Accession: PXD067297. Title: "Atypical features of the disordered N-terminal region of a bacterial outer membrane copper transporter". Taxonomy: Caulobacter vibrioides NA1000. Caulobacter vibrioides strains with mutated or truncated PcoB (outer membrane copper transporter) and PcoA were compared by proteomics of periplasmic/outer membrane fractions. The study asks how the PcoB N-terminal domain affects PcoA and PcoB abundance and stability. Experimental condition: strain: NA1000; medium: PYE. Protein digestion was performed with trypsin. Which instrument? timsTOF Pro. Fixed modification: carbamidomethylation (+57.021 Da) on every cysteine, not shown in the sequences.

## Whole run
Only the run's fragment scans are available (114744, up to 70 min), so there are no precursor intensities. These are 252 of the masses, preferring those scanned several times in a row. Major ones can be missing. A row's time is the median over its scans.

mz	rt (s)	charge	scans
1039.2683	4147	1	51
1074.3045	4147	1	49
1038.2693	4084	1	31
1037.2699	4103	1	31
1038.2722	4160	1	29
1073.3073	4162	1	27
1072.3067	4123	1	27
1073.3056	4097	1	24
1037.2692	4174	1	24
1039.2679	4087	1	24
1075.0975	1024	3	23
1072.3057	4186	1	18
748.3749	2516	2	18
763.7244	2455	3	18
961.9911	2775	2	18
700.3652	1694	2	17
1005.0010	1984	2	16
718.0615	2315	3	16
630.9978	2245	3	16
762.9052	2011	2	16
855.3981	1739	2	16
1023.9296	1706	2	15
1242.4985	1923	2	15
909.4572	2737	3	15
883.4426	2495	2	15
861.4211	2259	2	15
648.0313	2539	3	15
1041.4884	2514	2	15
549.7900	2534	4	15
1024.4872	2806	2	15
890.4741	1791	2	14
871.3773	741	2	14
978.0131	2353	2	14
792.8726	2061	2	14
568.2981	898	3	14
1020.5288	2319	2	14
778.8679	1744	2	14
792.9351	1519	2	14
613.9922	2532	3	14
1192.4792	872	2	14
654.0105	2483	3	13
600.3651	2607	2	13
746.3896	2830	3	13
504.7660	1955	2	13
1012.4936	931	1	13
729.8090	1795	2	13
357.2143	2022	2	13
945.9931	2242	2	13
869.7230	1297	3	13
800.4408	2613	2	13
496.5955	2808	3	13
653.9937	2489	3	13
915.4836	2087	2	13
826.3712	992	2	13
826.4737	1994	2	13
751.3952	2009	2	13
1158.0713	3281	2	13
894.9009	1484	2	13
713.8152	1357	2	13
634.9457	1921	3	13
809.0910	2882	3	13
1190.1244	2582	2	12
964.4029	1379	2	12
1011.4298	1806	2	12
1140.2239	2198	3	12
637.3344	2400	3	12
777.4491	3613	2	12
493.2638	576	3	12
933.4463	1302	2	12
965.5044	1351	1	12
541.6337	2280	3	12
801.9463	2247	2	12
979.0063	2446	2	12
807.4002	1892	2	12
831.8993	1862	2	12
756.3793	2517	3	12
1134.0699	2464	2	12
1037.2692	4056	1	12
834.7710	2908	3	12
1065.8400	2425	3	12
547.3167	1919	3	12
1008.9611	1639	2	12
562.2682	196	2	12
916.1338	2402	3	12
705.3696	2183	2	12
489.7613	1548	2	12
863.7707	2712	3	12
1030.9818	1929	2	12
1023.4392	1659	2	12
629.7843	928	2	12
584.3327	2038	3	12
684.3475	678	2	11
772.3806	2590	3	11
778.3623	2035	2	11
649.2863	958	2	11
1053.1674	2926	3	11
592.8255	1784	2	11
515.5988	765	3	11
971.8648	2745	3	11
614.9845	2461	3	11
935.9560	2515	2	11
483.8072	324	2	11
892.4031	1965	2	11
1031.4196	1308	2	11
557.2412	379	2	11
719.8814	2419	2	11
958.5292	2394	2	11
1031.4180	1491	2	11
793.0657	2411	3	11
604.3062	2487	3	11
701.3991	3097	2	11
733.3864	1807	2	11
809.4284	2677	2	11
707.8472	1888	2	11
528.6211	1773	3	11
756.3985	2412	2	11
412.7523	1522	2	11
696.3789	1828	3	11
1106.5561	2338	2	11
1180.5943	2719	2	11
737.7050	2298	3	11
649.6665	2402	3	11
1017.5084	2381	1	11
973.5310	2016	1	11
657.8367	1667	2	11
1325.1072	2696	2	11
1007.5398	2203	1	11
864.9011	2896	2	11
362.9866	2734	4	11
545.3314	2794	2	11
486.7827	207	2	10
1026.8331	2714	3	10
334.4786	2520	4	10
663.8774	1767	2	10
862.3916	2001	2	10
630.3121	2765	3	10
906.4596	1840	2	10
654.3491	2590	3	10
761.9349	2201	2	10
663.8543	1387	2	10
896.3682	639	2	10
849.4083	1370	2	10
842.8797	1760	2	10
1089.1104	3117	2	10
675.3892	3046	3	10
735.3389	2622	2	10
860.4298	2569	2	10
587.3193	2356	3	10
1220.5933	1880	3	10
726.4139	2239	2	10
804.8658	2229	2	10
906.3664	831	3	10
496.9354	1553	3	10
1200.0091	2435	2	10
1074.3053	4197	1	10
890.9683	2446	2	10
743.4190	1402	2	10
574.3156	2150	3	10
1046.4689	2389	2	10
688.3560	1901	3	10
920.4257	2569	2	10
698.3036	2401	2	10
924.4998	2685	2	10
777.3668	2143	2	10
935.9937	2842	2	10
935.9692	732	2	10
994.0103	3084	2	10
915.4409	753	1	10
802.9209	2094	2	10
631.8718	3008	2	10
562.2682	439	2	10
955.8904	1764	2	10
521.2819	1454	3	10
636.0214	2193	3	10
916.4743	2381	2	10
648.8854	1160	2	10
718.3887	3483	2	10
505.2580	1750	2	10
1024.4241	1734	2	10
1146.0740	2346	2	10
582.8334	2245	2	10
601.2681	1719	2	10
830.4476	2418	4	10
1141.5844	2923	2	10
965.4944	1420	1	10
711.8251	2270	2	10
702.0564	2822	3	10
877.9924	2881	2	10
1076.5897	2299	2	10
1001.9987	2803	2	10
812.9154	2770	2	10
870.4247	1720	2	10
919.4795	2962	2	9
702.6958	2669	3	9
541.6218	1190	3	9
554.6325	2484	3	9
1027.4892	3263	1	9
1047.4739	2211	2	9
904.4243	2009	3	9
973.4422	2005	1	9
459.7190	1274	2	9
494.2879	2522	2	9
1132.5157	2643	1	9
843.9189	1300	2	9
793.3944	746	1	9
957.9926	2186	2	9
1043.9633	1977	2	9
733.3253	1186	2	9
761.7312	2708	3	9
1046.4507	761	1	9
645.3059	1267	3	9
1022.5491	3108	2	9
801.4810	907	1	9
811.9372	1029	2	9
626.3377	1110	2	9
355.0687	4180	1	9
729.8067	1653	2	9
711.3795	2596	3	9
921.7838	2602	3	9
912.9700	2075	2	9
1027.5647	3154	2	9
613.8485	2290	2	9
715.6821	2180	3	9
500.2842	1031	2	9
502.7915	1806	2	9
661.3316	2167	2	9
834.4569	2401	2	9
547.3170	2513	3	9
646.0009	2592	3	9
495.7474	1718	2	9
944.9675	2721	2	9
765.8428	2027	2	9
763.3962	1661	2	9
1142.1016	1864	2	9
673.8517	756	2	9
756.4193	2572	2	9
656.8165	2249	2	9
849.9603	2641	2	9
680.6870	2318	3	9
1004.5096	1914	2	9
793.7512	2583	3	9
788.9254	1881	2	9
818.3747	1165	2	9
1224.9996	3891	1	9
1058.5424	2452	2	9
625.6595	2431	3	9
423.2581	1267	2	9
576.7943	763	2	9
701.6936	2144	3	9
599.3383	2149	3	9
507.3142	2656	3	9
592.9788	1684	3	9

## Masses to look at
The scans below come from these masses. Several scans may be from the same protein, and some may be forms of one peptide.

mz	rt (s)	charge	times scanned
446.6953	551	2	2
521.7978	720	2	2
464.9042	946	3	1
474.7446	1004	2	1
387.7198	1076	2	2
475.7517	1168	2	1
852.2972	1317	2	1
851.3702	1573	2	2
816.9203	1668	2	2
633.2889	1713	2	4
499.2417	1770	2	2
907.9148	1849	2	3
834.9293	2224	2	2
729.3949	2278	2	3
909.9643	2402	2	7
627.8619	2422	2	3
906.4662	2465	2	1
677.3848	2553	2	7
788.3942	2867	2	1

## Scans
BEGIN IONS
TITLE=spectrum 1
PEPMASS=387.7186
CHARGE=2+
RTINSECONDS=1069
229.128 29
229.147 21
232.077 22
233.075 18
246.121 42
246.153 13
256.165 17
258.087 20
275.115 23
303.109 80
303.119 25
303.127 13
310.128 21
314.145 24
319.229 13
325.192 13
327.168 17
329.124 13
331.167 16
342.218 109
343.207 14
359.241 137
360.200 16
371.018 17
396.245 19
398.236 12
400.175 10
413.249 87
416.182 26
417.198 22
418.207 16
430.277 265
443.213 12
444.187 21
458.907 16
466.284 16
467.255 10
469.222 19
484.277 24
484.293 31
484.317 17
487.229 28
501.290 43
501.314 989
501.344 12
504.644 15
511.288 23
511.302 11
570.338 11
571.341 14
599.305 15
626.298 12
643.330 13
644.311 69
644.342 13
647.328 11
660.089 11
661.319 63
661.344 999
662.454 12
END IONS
Fragment assignments: 246.15 = y2; 359.24 = y3; 430.28 = y4; 501.31 = y5; 661.34 = y6; 229.13 = y2-NH3; 413.25 = y4-NH3; 644.31 = y6-NH3; 232.08 = int CA; 256.17 = int AAL
Hits:
1) ICAALAR (confidence 99%)

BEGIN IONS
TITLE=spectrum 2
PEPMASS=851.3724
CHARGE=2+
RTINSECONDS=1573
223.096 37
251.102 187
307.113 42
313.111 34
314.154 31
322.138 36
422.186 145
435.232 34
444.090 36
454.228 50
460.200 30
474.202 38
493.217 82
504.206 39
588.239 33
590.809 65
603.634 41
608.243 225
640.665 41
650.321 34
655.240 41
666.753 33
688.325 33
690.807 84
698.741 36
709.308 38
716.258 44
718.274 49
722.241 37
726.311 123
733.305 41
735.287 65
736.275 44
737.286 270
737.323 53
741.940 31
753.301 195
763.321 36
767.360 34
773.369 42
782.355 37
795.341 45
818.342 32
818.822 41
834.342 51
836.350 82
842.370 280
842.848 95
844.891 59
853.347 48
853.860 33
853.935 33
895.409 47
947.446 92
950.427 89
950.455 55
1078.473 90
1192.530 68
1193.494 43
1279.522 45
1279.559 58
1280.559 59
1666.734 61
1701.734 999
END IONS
Fragment assignments: 493.22 = y4; 608.24 = y5; 737.29 = y6; 1078.47 = y9; 1192.53 = y10; 1279.56 = y11; 690.81 = y12++; 251.10 = b2; 322.14 = b3; 753.30 = b7; 1280.56 = b12; 735.29 = b7-H2O; 736.28 = b7-NH3; 947.45 = b9-H2O; 842.37 = precursor-H2O++; 842.85 = precursor-NH3++; 1701.73 = precursor
Hits:
1) SYATSNEVLEDACSR (confidence 95%)

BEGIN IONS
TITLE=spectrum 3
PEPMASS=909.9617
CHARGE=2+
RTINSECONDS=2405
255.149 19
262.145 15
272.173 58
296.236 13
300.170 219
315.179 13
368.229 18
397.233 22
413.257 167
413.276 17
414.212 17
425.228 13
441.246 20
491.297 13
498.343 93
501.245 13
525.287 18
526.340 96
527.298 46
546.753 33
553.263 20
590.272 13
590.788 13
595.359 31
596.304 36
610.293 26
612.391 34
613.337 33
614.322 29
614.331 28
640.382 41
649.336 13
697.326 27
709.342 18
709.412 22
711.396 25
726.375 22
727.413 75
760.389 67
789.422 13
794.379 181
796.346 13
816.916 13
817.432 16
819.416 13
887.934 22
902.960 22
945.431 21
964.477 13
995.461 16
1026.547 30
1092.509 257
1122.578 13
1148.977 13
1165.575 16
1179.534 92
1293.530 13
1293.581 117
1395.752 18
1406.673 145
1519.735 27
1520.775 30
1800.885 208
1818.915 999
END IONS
Fragment assignments: 553.26 = y5; 610.29 = y6; 697.33 = y7; 794.38 = y8; 995.46 = y10; 1092.51 = y11; 546.75 = y11++; 1179.53 = y12; 590.27 = y12++; 1293.58 = y13; 1406.67 = y14; 1519.74 = y15; 760.39 = y15++; 816.92 = y16++; 300.17 = b2; 413.26 = b3; 526.34 = b4; 640.38 = b5; 727.41 = b6; 1122.58 = b10; 709.41 = b6-H2O; 272.17 = a2; 498.34 = a4; 1818.92 = precursor
Hits:
1) WLIINSPSNPSGGAYSR (confidence 99%)

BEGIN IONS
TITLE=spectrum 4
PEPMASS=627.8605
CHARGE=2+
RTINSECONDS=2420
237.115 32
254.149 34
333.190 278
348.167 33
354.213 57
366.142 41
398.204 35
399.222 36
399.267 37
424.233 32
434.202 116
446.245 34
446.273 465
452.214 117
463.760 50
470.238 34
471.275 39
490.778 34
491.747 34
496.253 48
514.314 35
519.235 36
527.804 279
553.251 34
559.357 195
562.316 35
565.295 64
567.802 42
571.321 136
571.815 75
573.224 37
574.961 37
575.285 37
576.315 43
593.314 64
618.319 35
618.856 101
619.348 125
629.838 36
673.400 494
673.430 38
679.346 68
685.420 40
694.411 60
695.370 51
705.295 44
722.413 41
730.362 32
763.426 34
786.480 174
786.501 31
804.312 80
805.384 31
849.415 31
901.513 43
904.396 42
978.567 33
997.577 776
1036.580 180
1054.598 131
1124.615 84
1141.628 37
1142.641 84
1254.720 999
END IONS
Fragment assignments: 333.19 = y3; 446.27 = y4; 559.36 = y5; 673.40 = y6; 786.48 = y7; 997.58 = y9; 1054.60 = y10; 527.80 = y10++; 1141.63 = y11; 571.32 = y11++; 490.78 = y9-NH3++; 1036.58 = y10-H2O; 1124.62 = y11-NH3; 562.32 = y11-H2O++; 452.21 = b5-NH3; 565.30 = b6-NH3; 679.35 = b7-NH3; 618.86 = precursor-H2O++; 619.35 = precursor-NH3++; 1254.72 = precursor
Hits:
1) LSGPNLNLLGTR (confidence 99%)

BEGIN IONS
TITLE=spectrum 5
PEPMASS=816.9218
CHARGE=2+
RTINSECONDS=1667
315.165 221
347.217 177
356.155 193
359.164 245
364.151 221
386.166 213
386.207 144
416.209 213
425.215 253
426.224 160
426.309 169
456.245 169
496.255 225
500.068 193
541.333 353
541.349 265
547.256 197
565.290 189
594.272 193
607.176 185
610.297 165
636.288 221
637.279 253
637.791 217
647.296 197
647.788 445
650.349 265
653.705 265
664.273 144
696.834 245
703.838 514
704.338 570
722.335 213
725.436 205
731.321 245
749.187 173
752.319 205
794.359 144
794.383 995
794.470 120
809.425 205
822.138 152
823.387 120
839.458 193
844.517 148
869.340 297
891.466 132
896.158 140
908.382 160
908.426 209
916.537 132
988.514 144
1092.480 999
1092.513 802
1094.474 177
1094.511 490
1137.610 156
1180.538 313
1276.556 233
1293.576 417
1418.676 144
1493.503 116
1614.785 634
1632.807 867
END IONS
Against scan 3, the neutral mass is about 186.08 Da lighter. Recurring here: that scan's y6, y8, y11 and y13. Moved by the same mass: that scan's b6 to 541.33 (b5 here).
Fragment assignments: 425.22 = y3; 496.26 = y4; 610.30 = y6; 794.38 = y8; 908.43 = y9; 1092.51 = y11; 1293.58 = y13; 647.30 = y13++; 703.84 = y14++; 541.33 = b5; 839.46 = b8; 1137.61 = b12; 1276.56 = y13-NH3; 315.17 = int INS; 356.16 = int NPSG; 386.17 = int NSPS; 704.34 = y14++ isotope
Hits:
1) LIINSPSNPSGGAYSR (confidence 99%)

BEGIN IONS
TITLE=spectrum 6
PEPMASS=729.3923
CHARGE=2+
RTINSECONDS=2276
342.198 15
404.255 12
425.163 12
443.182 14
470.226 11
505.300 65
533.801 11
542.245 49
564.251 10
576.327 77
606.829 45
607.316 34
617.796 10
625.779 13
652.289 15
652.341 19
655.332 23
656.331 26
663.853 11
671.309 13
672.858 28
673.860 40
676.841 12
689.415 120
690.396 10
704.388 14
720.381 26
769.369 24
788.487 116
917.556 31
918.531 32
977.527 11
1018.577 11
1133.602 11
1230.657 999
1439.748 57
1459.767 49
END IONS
Fragment assignments: 404.26 = y4; 505.30 = y5; 576.33 = y6; 689.42 = y7; 788.49 = y8; 1018.58 = y10; 1133.60 = y11; 1230.66 = y12; 672.86 = y13++; 769.37 = b7; 606.83 = y12-H2O++; 607.32 = y12-NH3++; 663.85 = y13-H2O++; 652.29 = b6-H2O; 720.38 = precursor-H2O++; 542.25 = int PDTEV; 655.33 = int PDTEVI
Hits:
1) LNPDTEVIATLGSK (confidence 99%)

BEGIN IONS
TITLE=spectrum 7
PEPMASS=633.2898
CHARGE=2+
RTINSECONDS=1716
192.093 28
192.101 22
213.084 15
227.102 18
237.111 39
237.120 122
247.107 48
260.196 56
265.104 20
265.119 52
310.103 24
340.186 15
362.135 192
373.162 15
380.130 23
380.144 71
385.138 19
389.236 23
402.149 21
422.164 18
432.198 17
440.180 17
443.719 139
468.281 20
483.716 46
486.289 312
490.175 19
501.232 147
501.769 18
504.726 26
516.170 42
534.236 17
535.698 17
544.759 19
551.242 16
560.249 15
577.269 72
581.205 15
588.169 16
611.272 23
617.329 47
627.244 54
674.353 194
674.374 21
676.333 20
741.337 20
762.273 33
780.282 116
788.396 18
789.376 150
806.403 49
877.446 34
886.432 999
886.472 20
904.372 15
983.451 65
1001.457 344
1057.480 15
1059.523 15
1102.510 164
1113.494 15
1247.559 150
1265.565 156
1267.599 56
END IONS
Fragment assignments: 260.20 = y2; 389.24 = y3; 486.29 = y4; 617.33 = y5; 674.35 = y6; 789.38 = y7; 886.43 = y8; 443.72 = y8++; 1001.46 = y9; 501.23 = y9++; 1102.51 = y10; 265.12 = b2; 380.14 = b3; 780.28 = b7; 468.28 = y4-H2O; 983.45 = y9-H2O; 247.11 = b2-H2O; 362.14 = b3-H2O; 762.27 = b7-H2O; 237.12 = a2; 1265.57 = precursor; 213.08 = int DP; 227.10 = int PE; 340.19 = int PEL; 627.24 = int PDGMPE
Hits:
1) YTDPDGMPELK (confidence 99%)

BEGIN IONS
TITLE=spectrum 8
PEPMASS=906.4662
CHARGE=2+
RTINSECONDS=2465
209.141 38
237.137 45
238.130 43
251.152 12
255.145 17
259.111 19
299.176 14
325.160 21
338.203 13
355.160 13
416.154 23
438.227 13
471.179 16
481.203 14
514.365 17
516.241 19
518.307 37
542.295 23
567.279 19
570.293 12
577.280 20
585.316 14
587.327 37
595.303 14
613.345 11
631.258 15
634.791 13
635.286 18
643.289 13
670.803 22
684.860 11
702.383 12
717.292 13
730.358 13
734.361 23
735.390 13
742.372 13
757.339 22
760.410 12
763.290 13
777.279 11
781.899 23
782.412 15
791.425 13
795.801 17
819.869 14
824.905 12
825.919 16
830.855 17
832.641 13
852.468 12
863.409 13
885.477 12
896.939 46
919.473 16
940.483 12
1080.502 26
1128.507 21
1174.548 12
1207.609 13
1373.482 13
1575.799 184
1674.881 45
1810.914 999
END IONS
Fragment assignments: 852.47 = y7; 1207.61 = y10; 1575.80 = y14; 1674.88 = y15; 237.14 = b2; 518.31 = b5; 702.38 = b7; 595.30 = y10-H2O++; 587.33 = b6-H2O; 209.14 = a2
Hits:
1) HVPALSPEEYLSNISR (confidence 90%)

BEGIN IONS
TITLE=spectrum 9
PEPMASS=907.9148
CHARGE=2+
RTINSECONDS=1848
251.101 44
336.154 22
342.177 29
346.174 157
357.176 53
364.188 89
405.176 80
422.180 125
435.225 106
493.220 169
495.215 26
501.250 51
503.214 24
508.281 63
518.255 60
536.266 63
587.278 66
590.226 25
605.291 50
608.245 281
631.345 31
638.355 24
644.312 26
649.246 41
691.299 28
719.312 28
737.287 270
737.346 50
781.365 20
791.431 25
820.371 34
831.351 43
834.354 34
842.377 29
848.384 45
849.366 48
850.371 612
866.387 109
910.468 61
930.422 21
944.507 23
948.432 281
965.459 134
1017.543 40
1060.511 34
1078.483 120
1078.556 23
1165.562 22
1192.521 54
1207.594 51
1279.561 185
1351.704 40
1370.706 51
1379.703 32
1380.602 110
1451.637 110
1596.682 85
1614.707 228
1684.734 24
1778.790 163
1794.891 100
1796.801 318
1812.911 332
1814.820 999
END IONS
Against scan 2, this peptide measures about 113.08 Da heavier. The peaks in common include scan 2's y4, y5, y6, y9, y10 and y11. Shifted by that mass: that scan's b2 to 364.19 (b3 here), b3 to 435.23 (b4 here), b7 to 866.39 (b8 here).
Fragment assignments: 422.18 = y3; 493.22 = y4; 608.25 = y5; 737.29 = y6; 850.37 = y7; 1078.48 = y9; 1192.52 = y10; 1279.56 = y11; 1380.60 = y12; 1451.64 = y13; 1614.71 = y14; 364.19 = b3; 435.23 = b4; 536.27 = b5; 737.35 = b7; 866.39 = b8; 965.46 = b9; 1078.56 = b10; 1207.59 = b11; 590.23 = y5-H2O; 1596.68 = y14-H2O; 1684.73 = y15-NH3; 842.38 = y15-H2O++; 346.17 = b3-H2O; 518.26 = b5-H2O; 605.29 = b6-H2O; 848.38 = b8-H2O; 849.37 = b8-NH3; 948.43 = b9-NH3; 1814.82 = precursor; 251.10 = int SY; 336.15 = int YAT
Hits:
1) ISYATSNEVLEDACSR (confidence 99%)

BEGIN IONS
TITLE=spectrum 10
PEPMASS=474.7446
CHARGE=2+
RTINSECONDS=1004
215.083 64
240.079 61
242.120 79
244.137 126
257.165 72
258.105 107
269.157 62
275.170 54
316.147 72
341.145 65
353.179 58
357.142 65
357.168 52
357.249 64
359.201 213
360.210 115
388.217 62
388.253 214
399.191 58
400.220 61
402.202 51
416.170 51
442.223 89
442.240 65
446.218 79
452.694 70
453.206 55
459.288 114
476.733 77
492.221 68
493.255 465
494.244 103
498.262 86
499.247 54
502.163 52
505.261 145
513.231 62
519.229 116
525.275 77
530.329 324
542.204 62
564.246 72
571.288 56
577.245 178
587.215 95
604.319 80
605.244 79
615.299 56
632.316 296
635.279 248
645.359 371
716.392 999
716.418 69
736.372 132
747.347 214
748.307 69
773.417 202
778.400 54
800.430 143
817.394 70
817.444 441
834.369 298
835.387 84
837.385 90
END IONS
Fragment assignments: 275.17 = y2; 388.25 = y3; 459.29 = y4; 530.33 = y5; 645.36 = y6; 716.39 = y7; 817.44 = y8; 800.43 = y8-NH3; 400.22 = y8-H2O++; 215.08 = b2-H2O
Hits:
1) MTADAALQK (confidence 99%)

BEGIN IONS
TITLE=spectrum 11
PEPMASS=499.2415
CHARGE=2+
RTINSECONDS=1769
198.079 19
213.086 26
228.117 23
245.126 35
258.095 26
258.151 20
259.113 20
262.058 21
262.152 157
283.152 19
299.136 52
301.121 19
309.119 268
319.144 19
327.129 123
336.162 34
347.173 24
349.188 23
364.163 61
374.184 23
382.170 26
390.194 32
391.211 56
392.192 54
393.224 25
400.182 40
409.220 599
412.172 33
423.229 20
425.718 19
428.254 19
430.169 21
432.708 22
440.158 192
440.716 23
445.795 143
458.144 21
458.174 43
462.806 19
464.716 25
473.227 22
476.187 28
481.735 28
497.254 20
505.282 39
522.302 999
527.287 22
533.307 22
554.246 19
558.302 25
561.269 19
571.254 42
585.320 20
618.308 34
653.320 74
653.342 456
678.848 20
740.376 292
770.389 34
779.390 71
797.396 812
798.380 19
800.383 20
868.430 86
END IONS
Fragment assignments: 262.15 = y2; 409.22 = y3; 522.30 = y4; 653.34 = y5; 740.38 = y6; 797.40 = y7; 868.43 = y8; 476.19 = b5; 245.13 = y2-NH3; 391.21 = y3-H2O; 392.19 = y3-NH3; 505.28 = y4-NH3; 779.39 = y7-H2O; 390.19 = y7-H2O++; 425.72 = y8-H2O++; 327.13 = b4-H2O; 458.17 = b5-H2O; 571.25 = b6-H2O
Hits:
1) EAGSMLFSR (confidence 99%)

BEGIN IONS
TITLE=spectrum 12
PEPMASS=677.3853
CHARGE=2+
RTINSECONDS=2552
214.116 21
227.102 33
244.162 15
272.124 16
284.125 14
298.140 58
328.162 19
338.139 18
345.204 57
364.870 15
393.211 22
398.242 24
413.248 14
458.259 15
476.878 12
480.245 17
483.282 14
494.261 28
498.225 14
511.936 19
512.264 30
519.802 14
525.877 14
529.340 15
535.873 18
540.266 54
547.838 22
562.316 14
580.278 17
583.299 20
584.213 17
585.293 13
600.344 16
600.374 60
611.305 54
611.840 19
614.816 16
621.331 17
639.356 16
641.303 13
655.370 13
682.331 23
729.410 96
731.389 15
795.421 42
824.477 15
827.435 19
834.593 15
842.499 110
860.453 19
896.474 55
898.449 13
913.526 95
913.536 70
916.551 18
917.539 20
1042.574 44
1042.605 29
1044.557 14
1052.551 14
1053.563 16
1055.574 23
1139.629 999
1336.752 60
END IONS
Fragment assignments: 244.16 = y2; 529.34 = y5; 600.37 = y6; 729.41 = y7; 842.50 = y8; 913.54 = y9; 1042.57 = y10; 1139.63 = y11; 512.26 = b5; 896.47 = b9; 824.48 = y8-H2O; 611.84 = y12-H2O++; 494.26 = b5-H2O; 227.10 = int PE; 272.12 = int EAA; 298.14 = int PEA; 540.27 = int PEALE; 611.31 = int PEALEA
Hits:
1) ITPEALEAAITPK (confidence 99%)

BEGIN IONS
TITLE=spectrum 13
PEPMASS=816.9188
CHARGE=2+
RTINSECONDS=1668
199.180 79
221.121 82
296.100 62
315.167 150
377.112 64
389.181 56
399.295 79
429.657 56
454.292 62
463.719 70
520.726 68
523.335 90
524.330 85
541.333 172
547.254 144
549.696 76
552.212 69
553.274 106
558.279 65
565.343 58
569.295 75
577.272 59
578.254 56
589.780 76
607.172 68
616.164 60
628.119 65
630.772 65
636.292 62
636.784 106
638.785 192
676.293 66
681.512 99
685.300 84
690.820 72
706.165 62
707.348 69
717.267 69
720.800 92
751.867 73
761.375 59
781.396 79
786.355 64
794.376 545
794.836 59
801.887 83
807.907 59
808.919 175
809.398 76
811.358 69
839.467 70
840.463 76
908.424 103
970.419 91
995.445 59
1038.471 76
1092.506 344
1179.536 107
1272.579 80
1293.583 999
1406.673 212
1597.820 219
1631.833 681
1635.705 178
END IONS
The same precursor as scan 5 and at about the same time. The peaks in common include scan 5's b5, b8, y8, y9, y11 and y13.
Fragment assignments: 553.27 = y5; 794.38 = y8; 908.42 = y9; 995.45 = y10; 1092.51 = y11; 1179.54 = y12; 1293.58 = y13; 1406.67 = y14; 541.33 = b5; 839.47 = b8; 389.18 = y8-NH3++; 638.79 = y13-NH3++; 751.87 = y15-NH3++; 199.18 = a2; 807.91 = precursor-H2O++; 315.17 = int INS
Hits:
1) LIINSPSNPSGGAYSR (confidence 99%)

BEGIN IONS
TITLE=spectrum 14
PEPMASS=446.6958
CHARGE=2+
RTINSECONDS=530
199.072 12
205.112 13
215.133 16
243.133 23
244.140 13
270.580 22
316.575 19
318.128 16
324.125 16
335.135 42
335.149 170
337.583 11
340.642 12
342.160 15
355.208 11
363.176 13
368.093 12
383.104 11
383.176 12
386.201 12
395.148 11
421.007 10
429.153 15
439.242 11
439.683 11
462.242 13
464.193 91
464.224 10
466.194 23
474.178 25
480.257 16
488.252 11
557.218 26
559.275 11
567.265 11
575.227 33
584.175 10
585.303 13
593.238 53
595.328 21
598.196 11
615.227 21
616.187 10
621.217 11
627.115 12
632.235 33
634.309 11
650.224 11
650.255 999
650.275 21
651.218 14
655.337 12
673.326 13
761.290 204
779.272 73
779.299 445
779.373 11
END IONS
Fragment assignments: 335.15 = y2; 464.19 = y3; 593.24 = y4; 650.26 = y5; 779.30 = y6; 243.13 = b2; 318.13 = y2-NH3; 575.23 = y4-H2O; 761.29 = y6-H2O
Hits:
1) LEGEECR (confidence 99%)

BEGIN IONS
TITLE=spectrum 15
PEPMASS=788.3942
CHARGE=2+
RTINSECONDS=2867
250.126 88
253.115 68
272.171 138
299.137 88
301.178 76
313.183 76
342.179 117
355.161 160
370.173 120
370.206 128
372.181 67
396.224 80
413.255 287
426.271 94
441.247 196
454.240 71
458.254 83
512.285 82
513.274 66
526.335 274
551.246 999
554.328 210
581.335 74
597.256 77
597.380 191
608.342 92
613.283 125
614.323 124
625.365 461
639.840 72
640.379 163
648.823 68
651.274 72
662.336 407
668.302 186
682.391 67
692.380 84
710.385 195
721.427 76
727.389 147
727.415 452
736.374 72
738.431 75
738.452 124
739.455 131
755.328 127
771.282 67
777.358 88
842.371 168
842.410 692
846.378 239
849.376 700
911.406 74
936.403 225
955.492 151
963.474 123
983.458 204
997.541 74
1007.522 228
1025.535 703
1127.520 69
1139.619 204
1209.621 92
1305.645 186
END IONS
Against scan 3, the neutral mass is about 243.13 Da lighter. Recurring here: that scan's b3, b4, b5 and b6. Shifted by that mass: scan 3's y8 to 551.25 (y6 here), y11 to 849.38 (y9 here), y12 to 936.40 (y10 here).
Fragment assignments: 253.12 = y2; 551.25 = y6; 849.38 = y9; 936.40 = y10; 413.26 = b3; 526.34 = b4; 640.38 = b5; 727.42 = b6; 1025.54 = b9; 1209.62 = b11; 710.39 = b6-NH3; 1007.52 = b9-H2O; 1305.65 = b13-H2O; 272.17 = a2; 997.54 = a9; 370.17 = int PSGGA
Hits:
1) WLIINSPSNPSGGAY (confidence 99%)

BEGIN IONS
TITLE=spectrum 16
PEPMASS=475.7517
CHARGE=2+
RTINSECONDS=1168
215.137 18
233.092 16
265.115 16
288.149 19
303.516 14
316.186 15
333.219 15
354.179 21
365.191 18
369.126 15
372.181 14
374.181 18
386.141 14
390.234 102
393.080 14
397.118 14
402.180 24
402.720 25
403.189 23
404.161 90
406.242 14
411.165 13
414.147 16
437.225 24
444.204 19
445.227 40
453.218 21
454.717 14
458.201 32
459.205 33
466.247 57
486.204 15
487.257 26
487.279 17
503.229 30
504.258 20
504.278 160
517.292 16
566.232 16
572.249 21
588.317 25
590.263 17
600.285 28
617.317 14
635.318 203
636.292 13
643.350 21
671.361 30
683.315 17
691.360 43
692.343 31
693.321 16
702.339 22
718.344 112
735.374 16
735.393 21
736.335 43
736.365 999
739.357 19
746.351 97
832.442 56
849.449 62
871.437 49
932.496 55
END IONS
Fragment assignments: 390.23 = y4; 504.28 = y5; 635.32 = y6; 736.37 = y7; 849.45 = y8; 215.14 = b2; 316.19 = b3; 600.29 = b6-H2O; 402.18 = int MNGV; 404.16 = int TMNG
Hits:
1) TLTMNGVSK (confidence 99%)

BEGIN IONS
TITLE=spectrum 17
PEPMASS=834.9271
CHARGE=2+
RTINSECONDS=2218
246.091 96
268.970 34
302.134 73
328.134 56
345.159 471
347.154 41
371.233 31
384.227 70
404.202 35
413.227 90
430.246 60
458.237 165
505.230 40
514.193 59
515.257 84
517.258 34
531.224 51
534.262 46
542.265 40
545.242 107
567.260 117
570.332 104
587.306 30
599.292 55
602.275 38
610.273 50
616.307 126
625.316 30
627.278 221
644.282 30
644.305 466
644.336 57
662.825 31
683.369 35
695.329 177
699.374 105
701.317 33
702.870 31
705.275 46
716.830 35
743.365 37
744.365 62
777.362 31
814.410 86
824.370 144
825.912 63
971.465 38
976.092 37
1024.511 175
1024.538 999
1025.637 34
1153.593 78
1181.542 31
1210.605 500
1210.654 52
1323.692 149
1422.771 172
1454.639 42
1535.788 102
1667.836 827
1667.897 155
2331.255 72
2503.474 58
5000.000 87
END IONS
Fragment assignments: nothing assigned
Hits: unknown

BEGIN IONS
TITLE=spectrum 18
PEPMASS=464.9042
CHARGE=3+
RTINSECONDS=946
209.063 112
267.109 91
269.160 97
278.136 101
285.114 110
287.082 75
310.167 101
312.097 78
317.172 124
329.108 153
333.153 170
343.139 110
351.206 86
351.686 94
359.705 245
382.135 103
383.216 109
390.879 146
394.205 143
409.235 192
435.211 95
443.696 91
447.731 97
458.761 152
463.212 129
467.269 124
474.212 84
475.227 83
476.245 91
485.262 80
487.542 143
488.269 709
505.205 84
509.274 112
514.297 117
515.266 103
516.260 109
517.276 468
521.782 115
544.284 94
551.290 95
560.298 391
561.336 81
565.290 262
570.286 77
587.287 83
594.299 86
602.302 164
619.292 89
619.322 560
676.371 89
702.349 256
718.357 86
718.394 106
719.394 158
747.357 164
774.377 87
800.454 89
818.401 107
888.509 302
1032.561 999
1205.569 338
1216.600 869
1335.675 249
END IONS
Fragment assignments: 619.32 = y6; 310.17 = y6++; 718.39 = y7; 359.71 = y7++; 409.24 = y8++; 888.51 = y9; 488.27 = y10++; 1032.56 = y11; 560.30 = y12++; 1335.68 = y14; 505.21 = b6; 774.38 = b9; 515.27 = y5-NH3; 602.30 = y6-NH3; 551.29 = y12-H2O++; 343.14 = b4-H2O
Hits:
1) GFS(-h2o)SGSAVVSGGSRR (confidence 75%)
2) GFSS(-h2o)GSAVVSGGSRR (confidence 15%)
3) another sequence or form (confidence 10%)
Same sequence; the site is what is uncertain.

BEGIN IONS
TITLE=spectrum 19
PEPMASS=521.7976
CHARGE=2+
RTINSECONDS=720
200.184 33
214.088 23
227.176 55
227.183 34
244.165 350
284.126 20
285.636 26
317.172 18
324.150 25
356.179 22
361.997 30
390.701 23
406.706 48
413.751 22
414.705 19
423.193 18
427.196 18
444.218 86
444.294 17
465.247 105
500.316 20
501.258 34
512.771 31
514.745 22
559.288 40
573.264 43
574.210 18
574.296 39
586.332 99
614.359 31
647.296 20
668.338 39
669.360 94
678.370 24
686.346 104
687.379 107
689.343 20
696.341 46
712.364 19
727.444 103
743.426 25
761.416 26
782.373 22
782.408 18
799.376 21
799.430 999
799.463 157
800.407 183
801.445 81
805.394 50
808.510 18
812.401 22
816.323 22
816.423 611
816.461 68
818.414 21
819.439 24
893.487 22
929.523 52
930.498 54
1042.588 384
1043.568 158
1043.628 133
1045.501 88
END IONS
Fragment assignments: 244.17 = y2; 586.33 = y5; 687.38 = y6; 816.42 = y7; 227.18 = b2; 799.43 = b7; 782.41 = b7-NH3; 1042.59 = precursor; 444.22 = int TARD
Hits:
1) LIETARDPK (confidence 99%)

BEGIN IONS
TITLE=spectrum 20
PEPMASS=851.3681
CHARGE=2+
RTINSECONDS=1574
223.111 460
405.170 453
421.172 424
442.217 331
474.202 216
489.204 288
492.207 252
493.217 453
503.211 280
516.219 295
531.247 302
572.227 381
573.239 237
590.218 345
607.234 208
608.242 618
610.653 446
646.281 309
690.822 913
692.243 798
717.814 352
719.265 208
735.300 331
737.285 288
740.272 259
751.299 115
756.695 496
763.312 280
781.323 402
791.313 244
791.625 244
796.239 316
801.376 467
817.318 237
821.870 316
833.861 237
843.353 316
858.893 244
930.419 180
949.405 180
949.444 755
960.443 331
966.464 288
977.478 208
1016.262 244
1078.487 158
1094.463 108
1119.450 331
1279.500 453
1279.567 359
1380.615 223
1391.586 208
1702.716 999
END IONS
The same precursor as scan 2 and at about the same time. Shared peaks include that scan's y4, y5, y6, y9 and y11.
Fragment assignments: 493.22 = y4; 608.24 = y5; 737.29 = y6; 949.44 = y8; 1078.49 = y9; 1279.57 = y11; 1380.62 = y12; 719.27 = y6-H2O; 717.81 = y13-NH3++; 405.17 = b4-H2O; 492.21 = b5-H2O; 607.23 = b6-NH3; 735.30 = b7-H2O; 223.11 = a2
Hits:
1) SYATSNEVLEDACSR (confidence 99%)

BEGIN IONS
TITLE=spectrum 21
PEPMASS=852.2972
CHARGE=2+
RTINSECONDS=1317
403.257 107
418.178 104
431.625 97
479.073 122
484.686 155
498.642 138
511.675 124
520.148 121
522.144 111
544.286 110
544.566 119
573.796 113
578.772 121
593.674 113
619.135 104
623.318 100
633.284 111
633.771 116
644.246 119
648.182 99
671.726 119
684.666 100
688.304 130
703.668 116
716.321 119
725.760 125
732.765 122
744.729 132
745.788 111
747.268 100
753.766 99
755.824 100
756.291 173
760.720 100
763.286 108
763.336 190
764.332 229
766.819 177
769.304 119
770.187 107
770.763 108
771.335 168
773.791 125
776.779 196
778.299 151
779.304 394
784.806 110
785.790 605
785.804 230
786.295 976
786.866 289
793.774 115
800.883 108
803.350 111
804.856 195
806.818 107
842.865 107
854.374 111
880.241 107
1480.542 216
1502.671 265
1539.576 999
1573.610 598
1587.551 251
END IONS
Fragment assignments: nothing assigned
Hits: no peptide assigned

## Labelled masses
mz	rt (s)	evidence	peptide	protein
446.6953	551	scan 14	LEGEECR	KRT2 of Homo sapiens (or a close relative), a contaminant
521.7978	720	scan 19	LIETARDPK	Aminotransferase (A0A0H3C7C8)
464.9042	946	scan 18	GFS(-h2o)SGSAVVSGGSRR (site uncertain)	KRT2 of Homo sapiens (or a close relative), a contaminant
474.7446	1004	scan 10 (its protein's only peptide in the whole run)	MTADAALQK	Uncharacterized protein (A0A0H3CAX9) (rests on one peptide)
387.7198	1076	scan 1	ICAALAR	Aminotransferase (A0A0H3C7C8)
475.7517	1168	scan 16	TLTMNGVSK	Aminotransferase (A0A0H3C8I0)
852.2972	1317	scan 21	unlabelled	-
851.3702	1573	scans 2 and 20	SYATSNEVLEDACSR	Aminotransferase (A0A0H3C8I0)
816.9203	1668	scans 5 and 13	LIINSPSNPSGGAYSR	Aminotransferase (A0A0H3C8I0)
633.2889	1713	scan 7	YTDPDGMPELK	Aminotransferase (A0A0H3C8I0)
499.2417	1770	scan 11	EAGSMLFSR	Aminotransferase (A0A0H3C7C8)
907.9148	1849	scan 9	ISYATSNEVLEDACSR	Aminotransferase (A0A0H3C8I0)
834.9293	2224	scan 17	unlabelled	-
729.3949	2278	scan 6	LNPDTEVIATLGSK	Aminotransferase (A0A0H3C7C8)
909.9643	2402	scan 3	WLIINSPSNPSGGAYSR	Aminotransferase (A0A0H3C8I0)
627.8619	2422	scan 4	LSGPNLNLLGTR	aroQ
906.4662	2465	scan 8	HVPALSPEEYLSNISR	Aminotransferase (A0A0H3C7C8)
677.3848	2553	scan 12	ITPEALEAAITPK	Aminotransferase (A0A0H3C8I0)
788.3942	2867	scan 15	WLIINSPSNPSGGAY	Aminotransferase (A0A0H3C8I0)

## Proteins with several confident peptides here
- Scans 1, 6, 8, 11 and 19: 5 peptides of Aminotransferase (CCNA_01446, A0A0H3C7C8). These scans cover residues 53-61, 90-103, 143-158, 257-263 and 335-343 of its 406 residues.
- Scans 2, 3, 5, 7, 9, 12, 13, 15, 16 and 20: 8 peptides of Aminotransferase (CCNA_01603, A0A0H3C8I0). These scans cover residues 64-74, 152-164, 167-183, 231-239 and 376-391 of its 400 residues.
- Scans 14 and 18: 2 peptides of Keratin, type II cytoskeletal 2 epidermal (KRT2, P35908, Homo sapiens), a common contaminant. These scans cover residues 21-35 and 484-490 of its 639 residues.